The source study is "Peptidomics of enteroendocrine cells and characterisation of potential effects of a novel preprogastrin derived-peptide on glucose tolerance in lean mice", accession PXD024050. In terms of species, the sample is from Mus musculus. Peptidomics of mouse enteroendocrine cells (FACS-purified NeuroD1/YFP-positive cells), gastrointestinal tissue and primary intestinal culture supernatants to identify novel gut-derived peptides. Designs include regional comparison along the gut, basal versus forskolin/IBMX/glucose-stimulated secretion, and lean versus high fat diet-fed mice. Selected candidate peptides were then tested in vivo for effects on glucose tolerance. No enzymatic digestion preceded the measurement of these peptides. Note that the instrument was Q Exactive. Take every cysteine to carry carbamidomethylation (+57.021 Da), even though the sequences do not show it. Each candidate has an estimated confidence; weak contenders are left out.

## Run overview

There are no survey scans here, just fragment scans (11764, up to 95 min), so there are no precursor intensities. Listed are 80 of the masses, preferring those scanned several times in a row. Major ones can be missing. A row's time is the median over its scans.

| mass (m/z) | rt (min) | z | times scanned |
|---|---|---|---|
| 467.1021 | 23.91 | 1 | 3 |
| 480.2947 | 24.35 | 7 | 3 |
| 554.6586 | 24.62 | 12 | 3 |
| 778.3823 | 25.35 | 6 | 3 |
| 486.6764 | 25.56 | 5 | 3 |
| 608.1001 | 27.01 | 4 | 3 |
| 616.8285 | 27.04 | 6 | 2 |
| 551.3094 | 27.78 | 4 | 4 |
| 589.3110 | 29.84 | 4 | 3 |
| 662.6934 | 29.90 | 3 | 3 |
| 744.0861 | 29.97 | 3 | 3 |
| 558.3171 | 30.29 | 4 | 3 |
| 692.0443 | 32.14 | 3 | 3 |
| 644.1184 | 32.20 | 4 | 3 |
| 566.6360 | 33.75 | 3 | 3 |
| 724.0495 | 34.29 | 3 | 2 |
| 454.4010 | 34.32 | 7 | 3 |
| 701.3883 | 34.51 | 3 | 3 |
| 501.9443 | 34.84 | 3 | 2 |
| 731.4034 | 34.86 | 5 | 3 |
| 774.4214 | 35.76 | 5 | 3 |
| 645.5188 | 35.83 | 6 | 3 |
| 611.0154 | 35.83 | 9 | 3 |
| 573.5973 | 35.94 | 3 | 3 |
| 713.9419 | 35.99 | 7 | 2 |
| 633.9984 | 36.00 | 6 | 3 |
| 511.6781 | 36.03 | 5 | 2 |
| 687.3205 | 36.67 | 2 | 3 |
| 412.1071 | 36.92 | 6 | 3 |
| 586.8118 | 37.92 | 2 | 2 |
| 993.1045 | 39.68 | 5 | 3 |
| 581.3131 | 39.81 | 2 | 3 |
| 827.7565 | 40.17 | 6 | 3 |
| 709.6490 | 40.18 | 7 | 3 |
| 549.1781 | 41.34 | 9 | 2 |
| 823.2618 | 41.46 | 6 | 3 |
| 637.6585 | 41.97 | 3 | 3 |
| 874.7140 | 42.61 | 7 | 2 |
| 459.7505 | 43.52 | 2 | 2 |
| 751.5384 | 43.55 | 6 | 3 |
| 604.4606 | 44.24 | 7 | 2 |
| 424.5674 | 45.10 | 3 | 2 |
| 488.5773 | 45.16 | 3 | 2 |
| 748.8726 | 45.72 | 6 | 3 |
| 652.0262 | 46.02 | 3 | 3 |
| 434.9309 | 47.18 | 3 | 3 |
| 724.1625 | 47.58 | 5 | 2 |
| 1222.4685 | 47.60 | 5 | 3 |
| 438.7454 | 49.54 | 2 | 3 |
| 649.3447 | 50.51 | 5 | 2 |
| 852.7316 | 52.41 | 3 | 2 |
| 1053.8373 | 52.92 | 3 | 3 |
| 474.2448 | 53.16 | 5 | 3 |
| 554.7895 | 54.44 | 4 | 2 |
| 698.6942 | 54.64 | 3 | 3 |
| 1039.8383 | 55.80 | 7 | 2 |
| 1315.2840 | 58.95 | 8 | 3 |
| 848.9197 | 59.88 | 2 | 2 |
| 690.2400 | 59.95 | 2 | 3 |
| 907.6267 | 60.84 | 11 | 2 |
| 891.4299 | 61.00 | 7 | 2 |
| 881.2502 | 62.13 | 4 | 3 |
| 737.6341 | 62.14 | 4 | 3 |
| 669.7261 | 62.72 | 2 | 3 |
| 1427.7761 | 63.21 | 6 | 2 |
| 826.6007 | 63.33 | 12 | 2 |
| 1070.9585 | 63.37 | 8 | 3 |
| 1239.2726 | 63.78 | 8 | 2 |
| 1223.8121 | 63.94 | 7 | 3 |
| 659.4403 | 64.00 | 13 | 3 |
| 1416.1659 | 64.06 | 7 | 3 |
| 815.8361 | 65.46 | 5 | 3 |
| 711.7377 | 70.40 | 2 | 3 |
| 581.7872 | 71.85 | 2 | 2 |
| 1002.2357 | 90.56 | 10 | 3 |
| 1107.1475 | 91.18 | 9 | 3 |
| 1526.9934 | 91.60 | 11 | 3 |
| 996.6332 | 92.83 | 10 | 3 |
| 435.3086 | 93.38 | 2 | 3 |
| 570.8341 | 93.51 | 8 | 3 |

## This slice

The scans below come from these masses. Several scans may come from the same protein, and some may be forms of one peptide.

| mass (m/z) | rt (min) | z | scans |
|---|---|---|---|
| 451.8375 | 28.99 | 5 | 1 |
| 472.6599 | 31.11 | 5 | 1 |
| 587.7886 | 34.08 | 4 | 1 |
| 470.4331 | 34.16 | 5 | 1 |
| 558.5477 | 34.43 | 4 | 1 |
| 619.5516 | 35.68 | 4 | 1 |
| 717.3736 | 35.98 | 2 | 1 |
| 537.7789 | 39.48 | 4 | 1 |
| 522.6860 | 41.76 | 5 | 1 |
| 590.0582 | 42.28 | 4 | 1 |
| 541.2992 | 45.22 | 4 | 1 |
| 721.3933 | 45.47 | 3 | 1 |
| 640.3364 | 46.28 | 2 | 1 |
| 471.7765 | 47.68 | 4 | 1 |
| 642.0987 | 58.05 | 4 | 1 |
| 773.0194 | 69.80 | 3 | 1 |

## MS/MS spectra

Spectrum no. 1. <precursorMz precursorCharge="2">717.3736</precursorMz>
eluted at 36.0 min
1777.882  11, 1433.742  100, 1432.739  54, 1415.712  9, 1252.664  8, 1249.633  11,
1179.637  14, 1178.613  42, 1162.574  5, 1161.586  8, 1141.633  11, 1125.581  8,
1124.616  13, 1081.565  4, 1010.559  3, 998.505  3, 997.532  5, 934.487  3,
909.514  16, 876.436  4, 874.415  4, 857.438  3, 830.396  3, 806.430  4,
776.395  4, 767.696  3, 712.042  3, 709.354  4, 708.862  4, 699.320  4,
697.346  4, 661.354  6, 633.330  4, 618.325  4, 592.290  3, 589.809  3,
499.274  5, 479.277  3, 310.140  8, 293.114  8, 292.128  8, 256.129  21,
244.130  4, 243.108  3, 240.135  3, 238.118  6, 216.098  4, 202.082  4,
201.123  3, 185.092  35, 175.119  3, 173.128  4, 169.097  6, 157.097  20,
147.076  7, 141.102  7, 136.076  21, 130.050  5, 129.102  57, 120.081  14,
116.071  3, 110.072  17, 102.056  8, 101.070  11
Fragment matches: y2 (310.140); y9 (1081.565); y10 (1178.613); y10(2+) (589.809); b2 (185.092); b3 (256.129); b9 (909.514); b10 (1010.559); b11 (1124.616); b12 (1252.664); y2-H2O (292.128); y2-NH3 (293.114); y10-NH3 (1161.586); b3-H2O (238.118); b12-NH3(2+) (618.325); a2 (157.097); parent-NH3(2+) (708.862); parent (1433.742); Q immonium (101.070); Y immonium (136.076)
Proposed peptides:
1) SPAPSTRVITNQY: 99%
From: PDZ and LIM domain protein 1 (Pdlim1, O70400)

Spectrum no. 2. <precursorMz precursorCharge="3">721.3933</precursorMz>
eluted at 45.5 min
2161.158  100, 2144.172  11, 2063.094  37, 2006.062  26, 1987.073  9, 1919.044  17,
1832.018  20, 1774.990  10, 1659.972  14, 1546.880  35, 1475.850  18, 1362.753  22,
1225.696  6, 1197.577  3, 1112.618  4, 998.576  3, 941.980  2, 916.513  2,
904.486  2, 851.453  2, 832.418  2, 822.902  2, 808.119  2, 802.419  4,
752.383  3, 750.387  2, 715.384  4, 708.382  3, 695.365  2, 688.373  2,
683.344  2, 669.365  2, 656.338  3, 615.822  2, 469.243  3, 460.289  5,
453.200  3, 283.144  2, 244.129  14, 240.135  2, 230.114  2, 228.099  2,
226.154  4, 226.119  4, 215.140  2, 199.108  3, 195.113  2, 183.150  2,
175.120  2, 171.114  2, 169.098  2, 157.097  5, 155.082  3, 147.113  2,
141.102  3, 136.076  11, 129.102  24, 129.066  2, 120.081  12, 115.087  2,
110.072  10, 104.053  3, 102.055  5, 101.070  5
Fragment matches: y1 (175.120); y4 (460.289); y9 (998.576); y10 (1112.618); y11 (1225.696); y12 (1362.753); y13 (1475.850); y14 (1546.880); y15 (1659.972); y16 (1774.990); y17 (1832.018); y17(2+) (916.513); y18 (1919.044); y19 (2006.062); y19(3+) (669.365); y20 (2063.094); y20(3+) (688.373); b2 (157.097); b3 (244.129); b10(2+) (469.243); b3-H2O (226.119); a2 (129.102); parent-H2O(3+) (715.384); internal-IG (171.114); H immonium (110.072)
Proposed peptides:
1) VGSSGDIALHLNPRIGDSVVR: 99%
From: Galectin-4 (Lgals4, Q8K419)

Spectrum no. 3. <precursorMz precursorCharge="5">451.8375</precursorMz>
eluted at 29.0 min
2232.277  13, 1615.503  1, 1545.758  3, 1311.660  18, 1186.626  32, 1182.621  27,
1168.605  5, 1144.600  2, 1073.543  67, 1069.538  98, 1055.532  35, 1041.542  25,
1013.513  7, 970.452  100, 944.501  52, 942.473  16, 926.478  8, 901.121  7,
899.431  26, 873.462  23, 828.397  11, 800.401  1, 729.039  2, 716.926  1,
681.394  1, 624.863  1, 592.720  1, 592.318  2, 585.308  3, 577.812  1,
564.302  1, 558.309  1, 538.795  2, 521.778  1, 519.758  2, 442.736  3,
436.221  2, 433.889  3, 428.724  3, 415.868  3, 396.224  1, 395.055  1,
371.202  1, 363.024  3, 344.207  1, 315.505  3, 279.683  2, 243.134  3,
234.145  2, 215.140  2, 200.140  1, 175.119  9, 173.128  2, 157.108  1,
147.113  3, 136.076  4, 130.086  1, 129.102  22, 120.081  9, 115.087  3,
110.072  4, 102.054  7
Fragment matches: y1 (175.119); y4(2+) (279.683); y5(2+) (344.207); y7 (873.462); y8 (944.501); y8(3+) (315.505); y9 (1073.543); y10 (1186.626); b2(2+) (157.108); b6 (828.397); b7 (899.431); b9 (1069.538); b10 (1182.621); b11 (1311.660); y7-NH3(2+) (428.724); y9-H2O (1055.532); y10-H2O (1168.605); y10-NH3(2+) (585.308); a6 (800.401); a9 (1041.542); internal-LE-CO (215.140); internal-LE (243.134); E immonium (102.054)
Proposed peptides:
1) RRQEEEAAVLEAGEEARRR: 99%
From: Myosin-14 (Myh14, Q6URW6)

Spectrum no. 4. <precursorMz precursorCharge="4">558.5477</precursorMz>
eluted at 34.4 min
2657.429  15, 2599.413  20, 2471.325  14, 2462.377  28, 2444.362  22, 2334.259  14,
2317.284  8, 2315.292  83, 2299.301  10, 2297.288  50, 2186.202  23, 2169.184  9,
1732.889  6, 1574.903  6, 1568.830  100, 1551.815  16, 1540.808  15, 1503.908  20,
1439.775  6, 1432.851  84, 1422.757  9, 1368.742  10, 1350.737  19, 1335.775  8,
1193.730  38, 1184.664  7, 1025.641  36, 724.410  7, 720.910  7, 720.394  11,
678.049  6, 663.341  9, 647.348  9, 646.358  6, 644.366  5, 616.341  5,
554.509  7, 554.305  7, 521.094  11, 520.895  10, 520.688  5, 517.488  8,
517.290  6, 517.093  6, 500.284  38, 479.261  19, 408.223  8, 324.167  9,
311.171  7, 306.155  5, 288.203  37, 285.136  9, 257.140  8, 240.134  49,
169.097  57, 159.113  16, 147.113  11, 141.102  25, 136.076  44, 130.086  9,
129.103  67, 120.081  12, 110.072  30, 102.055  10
Fragment matches: y2 (288.203); y4 (500.284); y5 (663.341); y14 (1732.889); b10 (1184.664); b12 (1368.742); b13 (1439.775); b13(2+) (720.394); b14 (1568.830); b12-H2O (1350.737); b13-NH3 (1422.757); b14-NH3 (1551.815); E immonium (102.055); Y immonium (136.076)
Proposed peptides:
1) AAAERRRLYPPSAEYPDLR: 90%
From: Creatine kinase U-type, mitochondrial (Ckmt1, P30275)

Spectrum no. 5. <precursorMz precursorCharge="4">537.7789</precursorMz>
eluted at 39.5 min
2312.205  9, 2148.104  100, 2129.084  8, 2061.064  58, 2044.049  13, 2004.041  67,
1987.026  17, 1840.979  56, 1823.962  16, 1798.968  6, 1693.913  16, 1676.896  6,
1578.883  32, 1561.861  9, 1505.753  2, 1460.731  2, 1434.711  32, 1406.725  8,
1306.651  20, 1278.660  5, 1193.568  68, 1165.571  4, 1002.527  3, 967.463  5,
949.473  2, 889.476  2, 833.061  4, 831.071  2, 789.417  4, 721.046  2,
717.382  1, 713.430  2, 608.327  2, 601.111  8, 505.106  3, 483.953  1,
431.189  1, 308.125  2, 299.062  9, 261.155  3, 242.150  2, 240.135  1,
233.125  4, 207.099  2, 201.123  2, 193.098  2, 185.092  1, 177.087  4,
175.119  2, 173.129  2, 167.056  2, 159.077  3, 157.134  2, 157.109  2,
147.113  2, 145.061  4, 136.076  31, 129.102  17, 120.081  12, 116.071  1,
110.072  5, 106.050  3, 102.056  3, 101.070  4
Fragment matches: y1 (175.119); y12(3+) (483.953); y13 (1578.883); y14 (1693.913); y15 (1840.979); y16 (2004.041); y16(2+) (1002.527); y17 (2061.064); b2 (145.061); b3 (308.125); y1-H2O (157.109); y13-NH3 (1561.861); y14-NH3 (1676.896); y15-NH3 (1823.962); y16-NH3 (1987.026); y17-NH3 (2044.049); parent (2148.104); internal-TG (159.077); internal-LS-CO (173.129); internal-LS (201.123); E immonium (102.056); F immonium (120.081); Y immonium (136.076)
Proposed peptides:
1) SGYFDERYVLSSRVRTGR: 90%
From: Creatine kinase U-type, mitochondrial (Ckmt1, P30275)

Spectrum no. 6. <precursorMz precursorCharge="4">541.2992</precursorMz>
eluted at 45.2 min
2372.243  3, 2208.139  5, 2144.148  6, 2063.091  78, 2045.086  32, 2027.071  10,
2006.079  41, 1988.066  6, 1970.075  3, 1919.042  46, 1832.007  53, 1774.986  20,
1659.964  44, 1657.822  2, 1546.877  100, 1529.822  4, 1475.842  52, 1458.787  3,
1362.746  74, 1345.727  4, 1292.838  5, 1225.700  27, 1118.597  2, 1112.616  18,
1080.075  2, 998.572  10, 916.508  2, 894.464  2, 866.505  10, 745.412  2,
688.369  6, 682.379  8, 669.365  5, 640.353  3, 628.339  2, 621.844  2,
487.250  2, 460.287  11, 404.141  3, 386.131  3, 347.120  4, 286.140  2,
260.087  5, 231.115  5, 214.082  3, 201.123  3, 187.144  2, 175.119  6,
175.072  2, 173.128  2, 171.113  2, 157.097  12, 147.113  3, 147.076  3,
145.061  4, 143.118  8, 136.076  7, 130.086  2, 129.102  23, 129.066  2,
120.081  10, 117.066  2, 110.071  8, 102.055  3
The same neutral mass as scan 2, in a different charge state and at about the same time. Shared peaks include scan 2's y16, y17, y17(2+), y18, y19, y19(3+), y20 and y20(3+).
Fragment matches: y1 (175.119); y4 (460.287); y7 (745.412); y9 (998.572); y10 (1112.616); y11 (1225.700); y12 (1362.746); y13 (1475.842); y14 (1546.877); y15 (1659.964); y16 (1774.986); y17 (1832.007); y17(2+) (916.508); y18 (1919.042); y18(3+) (640.353); y19 (2006.079); y19(3+) (669.365); y20 (2063.091); y20(3+) (688.369); b2 (157.097); b20 (1988.066); y12-NH3 (1345.727); y20-H2O (2045.086); a2 (129.102); internal-GS-CO (117.066); internal-IG-CO (143.118); internal-GS (145.061); internal-SS-CO (147.076); internal-IG (171.113); internal-SS (175.072); internal-SGD (260.087); internal-GDI (286.140); internal-SSGD (347.120); H immonium (110.071)
Proposed peptides:
1) VGSSGDIALHLNPRIGDSVVR: 99%
From: Galectin-4 (Lgals4, Q8K419)

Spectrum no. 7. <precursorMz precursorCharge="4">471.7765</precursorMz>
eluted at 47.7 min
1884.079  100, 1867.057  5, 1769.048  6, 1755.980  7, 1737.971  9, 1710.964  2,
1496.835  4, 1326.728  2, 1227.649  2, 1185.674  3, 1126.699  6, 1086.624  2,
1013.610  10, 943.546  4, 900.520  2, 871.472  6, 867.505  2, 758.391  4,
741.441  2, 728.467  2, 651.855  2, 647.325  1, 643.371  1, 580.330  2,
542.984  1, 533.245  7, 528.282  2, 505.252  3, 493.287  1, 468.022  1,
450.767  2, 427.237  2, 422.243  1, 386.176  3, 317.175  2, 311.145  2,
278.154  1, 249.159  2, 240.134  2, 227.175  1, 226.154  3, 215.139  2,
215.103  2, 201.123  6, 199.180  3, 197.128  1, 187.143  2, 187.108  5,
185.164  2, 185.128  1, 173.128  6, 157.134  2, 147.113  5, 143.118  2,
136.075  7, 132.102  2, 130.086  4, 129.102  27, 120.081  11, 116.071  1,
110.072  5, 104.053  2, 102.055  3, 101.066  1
Fragment matches: y1 (147.113); y7 (900.520); y7(2+) (450.767); y8 (1013.610); y9 (1126.699); y14 (1769.048); b3 (386.176); b4 (533.245); b6 (758.391); b7 (871.472); b10 (1227.649); b12 (1496.835); b14 (1737.971); y1-H2O (129.102); y1-NH3 (130.086); y12-NH3(2+) (741.441); b7-H2O(2+) (427.237); a4 (505.252); parent (1884.079); E immonium (102.055); F immonium (120.081)
Proposed peptides:
1) DNRFPKILENLRLQK: 99%
From: Creatine kinase U-type, mitochondrial (Ckmt1, P30275)

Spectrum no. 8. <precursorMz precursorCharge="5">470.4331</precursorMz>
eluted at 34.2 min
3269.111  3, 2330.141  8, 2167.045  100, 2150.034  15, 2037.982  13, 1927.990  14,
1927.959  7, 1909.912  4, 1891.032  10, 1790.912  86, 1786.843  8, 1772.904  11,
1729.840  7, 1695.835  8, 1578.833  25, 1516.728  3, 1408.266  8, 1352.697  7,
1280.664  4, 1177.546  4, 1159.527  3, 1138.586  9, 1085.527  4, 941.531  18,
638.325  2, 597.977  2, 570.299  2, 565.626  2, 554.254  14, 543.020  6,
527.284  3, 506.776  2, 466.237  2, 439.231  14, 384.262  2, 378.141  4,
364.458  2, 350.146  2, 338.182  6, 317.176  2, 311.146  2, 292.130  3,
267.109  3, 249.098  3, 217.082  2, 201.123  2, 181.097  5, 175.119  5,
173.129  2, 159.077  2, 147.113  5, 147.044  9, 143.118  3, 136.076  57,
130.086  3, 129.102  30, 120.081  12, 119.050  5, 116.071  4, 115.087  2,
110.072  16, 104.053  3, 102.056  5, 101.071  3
Fragment matches: y1 (175.119); y2 (338.182); y3 (439.231); y4 (554.254); y13 (1578.833); y15 (1790.912); y16 (1927.959); b2 (292.130); b14 (1695.835); b16 (1909.912); y15-H2O (1772.904); y18-H2O (2167.045); internal-DT (217.082); internal-EH-H2O (249.098); internal-EH (267.109); internal-HPD (350.146); Q immonium (101.071); E immonium (102.056); H immonium (110.072); Y immonium (136.076)
Proposed peptides:
1) YQEHPDLARRTAQEVDTYR: 99%
From: Probable ATP-dependent RNA helicase DDX5 (Ddx5, Q61656)

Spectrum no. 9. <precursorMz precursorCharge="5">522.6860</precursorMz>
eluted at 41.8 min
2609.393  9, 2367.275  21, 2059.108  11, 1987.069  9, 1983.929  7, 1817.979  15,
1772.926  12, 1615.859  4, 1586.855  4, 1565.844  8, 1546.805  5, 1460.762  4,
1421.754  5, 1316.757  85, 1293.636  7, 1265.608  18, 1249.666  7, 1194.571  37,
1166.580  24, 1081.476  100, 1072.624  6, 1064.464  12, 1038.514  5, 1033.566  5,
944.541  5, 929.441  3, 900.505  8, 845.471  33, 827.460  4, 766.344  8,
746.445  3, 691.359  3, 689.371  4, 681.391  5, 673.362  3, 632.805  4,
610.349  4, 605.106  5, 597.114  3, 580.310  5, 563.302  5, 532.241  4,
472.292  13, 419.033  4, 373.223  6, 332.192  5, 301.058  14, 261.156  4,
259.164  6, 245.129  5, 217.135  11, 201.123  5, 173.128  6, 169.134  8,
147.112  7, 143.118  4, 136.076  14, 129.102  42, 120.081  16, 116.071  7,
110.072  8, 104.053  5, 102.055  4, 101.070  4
Fragment matches: y1 (147.112); y5 (563.302); y8 (845.471); y9 (944.541); y10 (1072.624); y11(2+) (610.349); y12 (1316.757); b7 (766.344); b10 (1081.476); b11 (1194.571); b12 (1293.636); y1-H2O (129.102); y2-NH3(2+) (116.071); y8-H2O (827.460); b10-NH3 (1064.464); b10-H2O(2+) (532.241); a11 (1166.580); parent (2609.393); internal-LS-CO (173.128); internal-LS (201.123); internal-PF-CO (217.135); internal-PF (245.129); internal-PFK (373.223); internal-VPFK (472.292); Q immonium (101.070); E immonium (102.055); H immonium (110.072); F immonium (120.081)
Proposed peptides:
1) KAQDEGHLSDIVPFKVPGKDTVTK: 90%
From: Trifunctional enzyme subunit beta, mitochondrial (Hadhb, Q99JY0)

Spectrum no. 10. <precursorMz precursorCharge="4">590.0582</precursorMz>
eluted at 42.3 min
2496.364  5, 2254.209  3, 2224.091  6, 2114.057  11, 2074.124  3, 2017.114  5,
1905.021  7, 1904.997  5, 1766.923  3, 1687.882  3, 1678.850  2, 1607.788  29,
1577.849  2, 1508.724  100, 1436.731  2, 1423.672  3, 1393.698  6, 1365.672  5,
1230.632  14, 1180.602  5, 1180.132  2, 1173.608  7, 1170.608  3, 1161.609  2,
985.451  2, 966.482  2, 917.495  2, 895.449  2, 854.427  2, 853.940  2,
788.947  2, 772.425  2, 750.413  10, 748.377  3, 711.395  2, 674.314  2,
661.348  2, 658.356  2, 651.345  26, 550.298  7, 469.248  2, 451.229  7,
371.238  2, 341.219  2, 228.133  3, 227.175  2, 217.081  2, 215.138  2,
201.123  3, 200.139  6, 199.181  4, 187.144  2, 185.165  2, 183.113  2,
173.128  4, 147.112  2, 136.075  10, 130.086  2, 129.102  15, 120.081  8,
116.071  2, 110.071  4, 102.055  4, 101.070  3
Fragment matches: y3 (451.229); y4 (550.298); y5 (651.345); y6 (750.413); y15(2+) (854.427); b10 (1173.608); b11 (1230.632); b12 (1393.698); b13 (1508.724); b14 (1607.788); b15(2+) (853.940); b16-H2O(2+) (895.449); internal-VT-CO (173.128); internal-VT-H2O (183.113); internal-VT (201.123); E immonium (102.055); H immonium (110.071); F immonium (120.081); Y immonium (136.075)
Proposed peptides:
1) HARERVTPPEGYDVVTVFRE: 90%
From: PDZ and LIM domain protein 1 (Pdlim1, O70400)

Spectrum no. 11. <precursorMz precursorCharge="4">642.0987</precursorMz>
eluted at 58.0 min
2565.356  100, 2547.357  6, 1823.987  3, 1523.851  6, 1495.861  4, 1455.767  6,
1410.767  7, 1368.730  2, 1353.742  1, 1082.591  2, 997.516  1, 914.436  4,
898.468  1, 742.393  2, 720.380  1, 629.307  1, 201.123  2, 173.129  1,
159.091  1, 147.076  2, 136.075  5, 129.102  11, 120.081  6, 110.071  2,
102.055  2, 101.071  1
Fragment matches: y5 (629.307); y6 (742.393); y8 (914.436); b9 (1082.591); b12 (1353.742); b13 (1410.767); b14 (1523.851); b17 (1823.987); a14 (1495.861); E immonium (102.055); Y immonium (136.075)
Proposed peptides:
1) REVERVVVDALSGLKGDLAGRYY: 90%
From: Creatine kinase U-type, mitochondrial (Ckmt1, P30275)

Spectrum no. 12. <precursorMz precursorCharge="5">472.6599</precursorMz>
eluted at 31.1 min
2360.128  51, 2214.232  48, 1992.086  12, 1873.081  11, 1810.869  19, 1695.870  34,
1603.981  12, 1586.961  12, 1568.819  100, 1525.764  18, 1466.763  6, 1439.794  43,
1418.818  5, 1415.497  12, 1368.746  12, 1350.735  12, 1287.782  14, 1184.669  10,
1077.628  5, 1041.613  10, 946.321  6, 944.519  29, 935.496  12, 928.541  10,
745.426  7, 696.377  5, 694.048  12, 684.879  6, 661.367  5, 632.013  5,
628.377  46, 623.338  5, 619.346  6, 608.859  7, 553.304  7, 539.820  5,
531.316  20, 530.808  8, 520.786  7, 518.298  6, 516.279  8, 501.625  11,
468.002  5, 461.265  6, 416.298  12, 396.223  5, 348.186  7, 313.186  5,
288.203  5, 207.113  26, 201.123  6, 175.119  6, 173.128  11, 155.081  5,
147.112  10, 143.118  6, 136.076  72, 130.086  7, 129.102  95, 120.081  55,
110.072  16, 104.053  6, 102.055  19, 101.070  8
Compared with scan 4, this peptide measures about 128.10 Da heavier. Recurring here: that scan's b10, b12, b13 and b14. Shifted by that mass: that scan's y2 to 416.298 (y3 here), y4 to 628.377 (y5 here).
Fragment matches: y1 (147.112); y3 (416.298); y5 (628.377); y6(2+) (396.223); b10 (1184.669); b12 (1368.746); b12(2+) (684.879); b13 (1439.794); b14 (1568.819); y1-H2O (129.102); y1-NH3 (130.086); b12-H2O (1350.735); E immonium (102.055); Y immonium (136.076)
Proposed peptides:
1) AAAERRRLYPPSAEYPDLRK: 90%
From: Creatine kinase U-type, mitochondrial (Ckmt1, P30275)

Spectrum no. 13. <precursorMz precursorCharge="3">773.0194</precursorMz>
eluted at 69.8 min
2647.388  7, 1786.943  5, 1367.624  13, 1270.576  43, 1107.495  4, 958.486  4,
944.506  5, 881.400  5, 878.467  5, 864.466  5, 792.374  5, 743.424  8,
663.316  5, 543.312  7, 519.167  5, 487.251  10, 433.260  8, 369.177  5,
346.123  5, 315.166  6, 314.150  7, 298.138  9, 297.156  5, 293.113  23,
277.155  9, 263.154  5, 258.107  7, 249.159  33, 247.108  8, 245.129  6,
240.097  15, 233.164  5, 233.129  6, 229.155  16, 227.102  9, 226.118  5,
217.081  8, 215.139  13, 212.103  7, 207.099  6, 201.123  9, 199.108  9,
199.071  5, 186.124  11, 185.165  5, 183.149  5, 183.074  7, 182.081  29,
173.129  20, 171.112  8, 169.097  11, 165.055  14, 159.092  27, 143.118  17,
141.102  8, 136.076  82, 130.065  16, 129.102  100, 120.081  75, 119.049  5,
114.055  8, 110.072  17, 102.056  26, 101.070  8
Fragment matches: no ion series assigned
Proposed peptides: not identified

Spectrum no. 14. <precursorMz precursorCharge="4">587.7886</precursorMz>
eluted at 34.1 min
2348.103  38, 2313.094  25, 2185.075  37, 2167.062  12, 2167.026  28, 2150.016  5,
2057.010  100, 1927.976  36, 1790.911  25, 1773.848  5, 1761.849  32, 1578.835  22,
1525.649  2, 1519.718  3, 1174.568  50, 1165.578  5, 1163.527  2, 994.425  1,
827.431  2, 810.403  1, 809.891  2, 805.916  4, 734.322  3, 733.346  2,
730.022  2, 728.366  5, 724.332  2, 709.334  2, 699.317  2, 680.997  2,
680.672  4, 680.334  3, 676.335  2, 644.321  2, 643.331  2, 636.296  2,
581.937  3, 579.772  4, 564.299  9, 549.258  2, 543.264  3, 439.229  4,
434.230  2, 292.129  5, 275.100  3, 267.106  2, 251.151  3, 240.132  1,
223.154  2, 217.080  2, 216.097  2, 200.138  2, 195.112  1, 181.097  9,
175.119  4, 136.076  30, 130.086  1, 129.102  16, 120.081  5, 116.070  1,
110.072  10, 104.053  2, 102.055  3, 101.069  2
The same neutral mass as scan 8, at another charge and at about the same time. Recurring here: that scan's b2, y1, y3, y13, y15 and y16.
Fragment matches: y1 (175.119); y3 (439.229); y13 (1578.835); y15 (1790.911); y16 (1927.976); y16(3+) (643.331); y17 (2057.010); y18 (2185.075); b2 (292.129); y5-NH3 (636.296); y18-H2O (2167.062); b2-NH3 (275.100); parent(2+) (1174.568); internal-DT (217.080); internal-EH (267.106); Q immonium (101.069); E immonium (102.055); H immonium (110.072); Y immonium (136.076)
Proposed peptides:
1) YQEHPDLARRTAQEVDTYR: 90%
From: Probable ATP-dependent RNA helicase DDX5 (Ddx5, Q61656)

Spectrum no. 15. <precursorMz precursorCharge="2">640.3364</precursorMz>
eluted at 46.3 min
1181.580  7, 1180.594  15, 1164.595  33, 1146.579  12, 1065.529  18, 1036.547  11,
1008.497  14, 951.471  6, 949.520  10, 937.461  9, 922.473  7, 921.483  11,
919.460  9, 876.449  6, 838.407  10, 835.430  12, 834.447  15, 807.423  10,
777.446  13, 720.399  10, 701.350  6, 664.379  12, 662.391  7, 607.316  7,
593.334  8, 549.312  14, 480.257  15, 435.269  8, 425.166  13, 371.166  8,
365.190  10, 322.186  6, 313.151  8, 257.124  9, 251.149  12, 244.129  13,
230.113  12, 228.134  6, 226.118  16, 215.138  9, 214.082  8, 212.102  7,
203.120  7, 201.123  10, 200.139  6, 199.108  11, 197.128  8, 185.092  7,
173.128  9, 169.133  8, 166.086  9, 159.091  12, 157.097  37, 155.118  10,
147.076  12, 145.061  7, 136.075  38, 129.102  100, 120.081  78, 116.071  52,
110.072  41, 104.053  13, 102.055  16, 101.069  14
Against scan 2, this peptide measures about 882.50 Da lighter. The peaks in common include scan 2's b2 and b3. Moved by the same mass: that scan's y10 to 230.113 (y2 here), y12 to 480.257 (y4 here), y14 to 664.379 (y6 here), y17 to 949.520 (y9 here), y18 to 1036.547 (y10 here).
Fragment matches: y1 (116.071); y2 (230.113); y4 (480.257); y5 (593.334); y6 (664.379); y9 (949.520); y10 (1036.547); y12 (1180.594); b2 (157.097); b3 (244.129); b10 (937.461); b12 (1164.595); y2-H2O (212.102); b3-H2O (226.118); b4-H2O (313.151); b10-H2O (919.460); b12-H2O (1146.579); a2 (129.102); internal-GS (145.061); internal-LN-CO (200.139); internal-LN (228.134); internal-LH (251.149); internal-ALH (322.186); internal-HLN (365.190); internal-IALH (435.269); H immonium (110.072)
Proposed peptides:
1) VGSSGDIALHLNP: 99%
From: Galectin-4 (Lgals4, Q8K419)

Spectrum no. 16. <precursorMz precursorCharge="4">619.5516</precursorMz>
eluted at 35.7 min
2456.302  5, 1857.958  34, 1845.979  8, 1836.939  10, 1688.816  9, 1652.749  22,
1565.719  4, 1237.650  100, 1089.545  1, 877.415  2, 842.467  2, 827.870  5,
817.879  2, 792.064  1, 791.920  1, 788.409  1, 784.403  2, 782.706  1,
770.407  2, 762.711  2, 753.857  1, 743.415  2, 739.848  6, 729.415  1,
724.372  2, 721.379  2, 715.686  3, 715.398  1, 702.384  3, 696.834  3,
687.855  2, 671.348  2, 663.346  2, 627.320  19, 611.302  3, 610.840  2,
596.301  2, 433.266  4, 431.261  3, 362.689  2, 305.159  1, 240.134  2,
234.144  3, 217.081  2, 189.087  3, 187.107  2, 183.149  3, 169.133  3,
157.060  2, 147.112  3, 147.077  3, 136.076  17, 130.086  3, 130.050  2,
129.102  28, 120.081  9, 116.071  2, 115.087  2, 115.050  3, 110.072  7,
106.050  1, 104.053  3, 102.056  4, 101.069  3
Fragment matches: y1 (147.077); y9 (1089.545); y14(2+) (739.848); y15 (1565.719); y16 (1652.749); b6 (627.320); b7 (724.372); b7(2+) (362.689); y1-NH3 (130.050); y16-H2O(2+) (817.879); b6-H2O(2+) (305.159); Q immonium (101.069); M immonium (104.053)
Proposed peptides:
1) RSPATNPVSSSGGGMSDDDKIRLQ: 90%
From: Conserved oligomeric Golgi complex subunit 2 (Cog2, Q921L5)

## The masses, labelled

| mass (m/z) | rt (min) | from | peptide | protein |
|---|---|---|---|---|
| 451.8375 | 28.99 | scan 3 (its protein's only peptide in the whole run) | RRQEEEAAVLEAGEEARRR | Myh14 (rests on one peptide) |
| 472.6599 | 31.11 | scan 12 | AAAERRRLYPPSAEYPDLRK | Ckmt1 |
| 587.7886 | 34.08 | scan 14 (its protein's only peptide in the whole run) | YQEHPDLARRTAQEVDTYR | Ddx5 (rests on one peptide) |
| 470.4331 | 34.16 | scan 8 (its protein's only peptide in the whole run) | YQEHPDLARRTAQEVDTYR | Ddx5 (rests on one peptide) |
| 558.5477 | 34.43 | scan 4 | AAAERRRLYPPSAEYPDLR | Ckmt1 |
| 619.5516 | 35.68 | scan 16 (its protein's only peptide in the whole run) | RSPATNPVSSSGGGMSDDDKIRLQ | Cog2 (rests on one peptide) |
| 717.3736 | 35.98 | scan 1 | SPAPSTRVITNQY | Pdlim1 |
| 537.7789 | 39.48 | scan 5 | SGYFDERYVLSSRVRTGR | Ckmt1 |
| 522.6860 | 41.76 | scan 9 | KAQDEGHLSDIVPFKVPGKDTVTK | Hadhb |
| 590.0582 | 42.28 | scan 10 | HARERVTPPEGYDVVTVFRE | Pdlim1 |
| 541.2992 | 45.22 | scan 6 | VGSSGDIALHLNPRIGDSVVR | Lgals4 |
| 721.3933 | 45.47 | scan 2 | VGSSGDIALHLNPRIGDSVVR | Lgals4 |
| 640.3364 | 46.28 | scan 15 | VGSSGDIALHLNP | Lgals4 |
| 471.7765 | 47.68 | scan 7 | DNRFPKILENLRLQK | Ckmt1 |
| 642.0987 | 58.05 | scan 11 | REVERVVVDALSGLKGDLAGRYY | Ckmt1 |
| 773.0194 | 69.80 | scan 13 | not assigned | - |

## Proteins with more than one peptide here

- Scans 1 and 10: 2 peptides of PDZ and LIM domain protein 1 (Pdlim1, O70400). These scans cover residues 130-142 and 308-327 of its 327 residues.
- Scans 2, 6 and 15: 2 peptides of Galectin-4 (Lgals4, Q8K419). These scans cover residues 231-251 of its 326 residues.
- Scans 4, 5, 7, 11 and 12: 5 peptides of Creatine kinase U-type, mitochondrial (Ckmt1, P30275). These scans cover residues 40-59, 152-169, 186-208 and 339-353 of its 418 residues.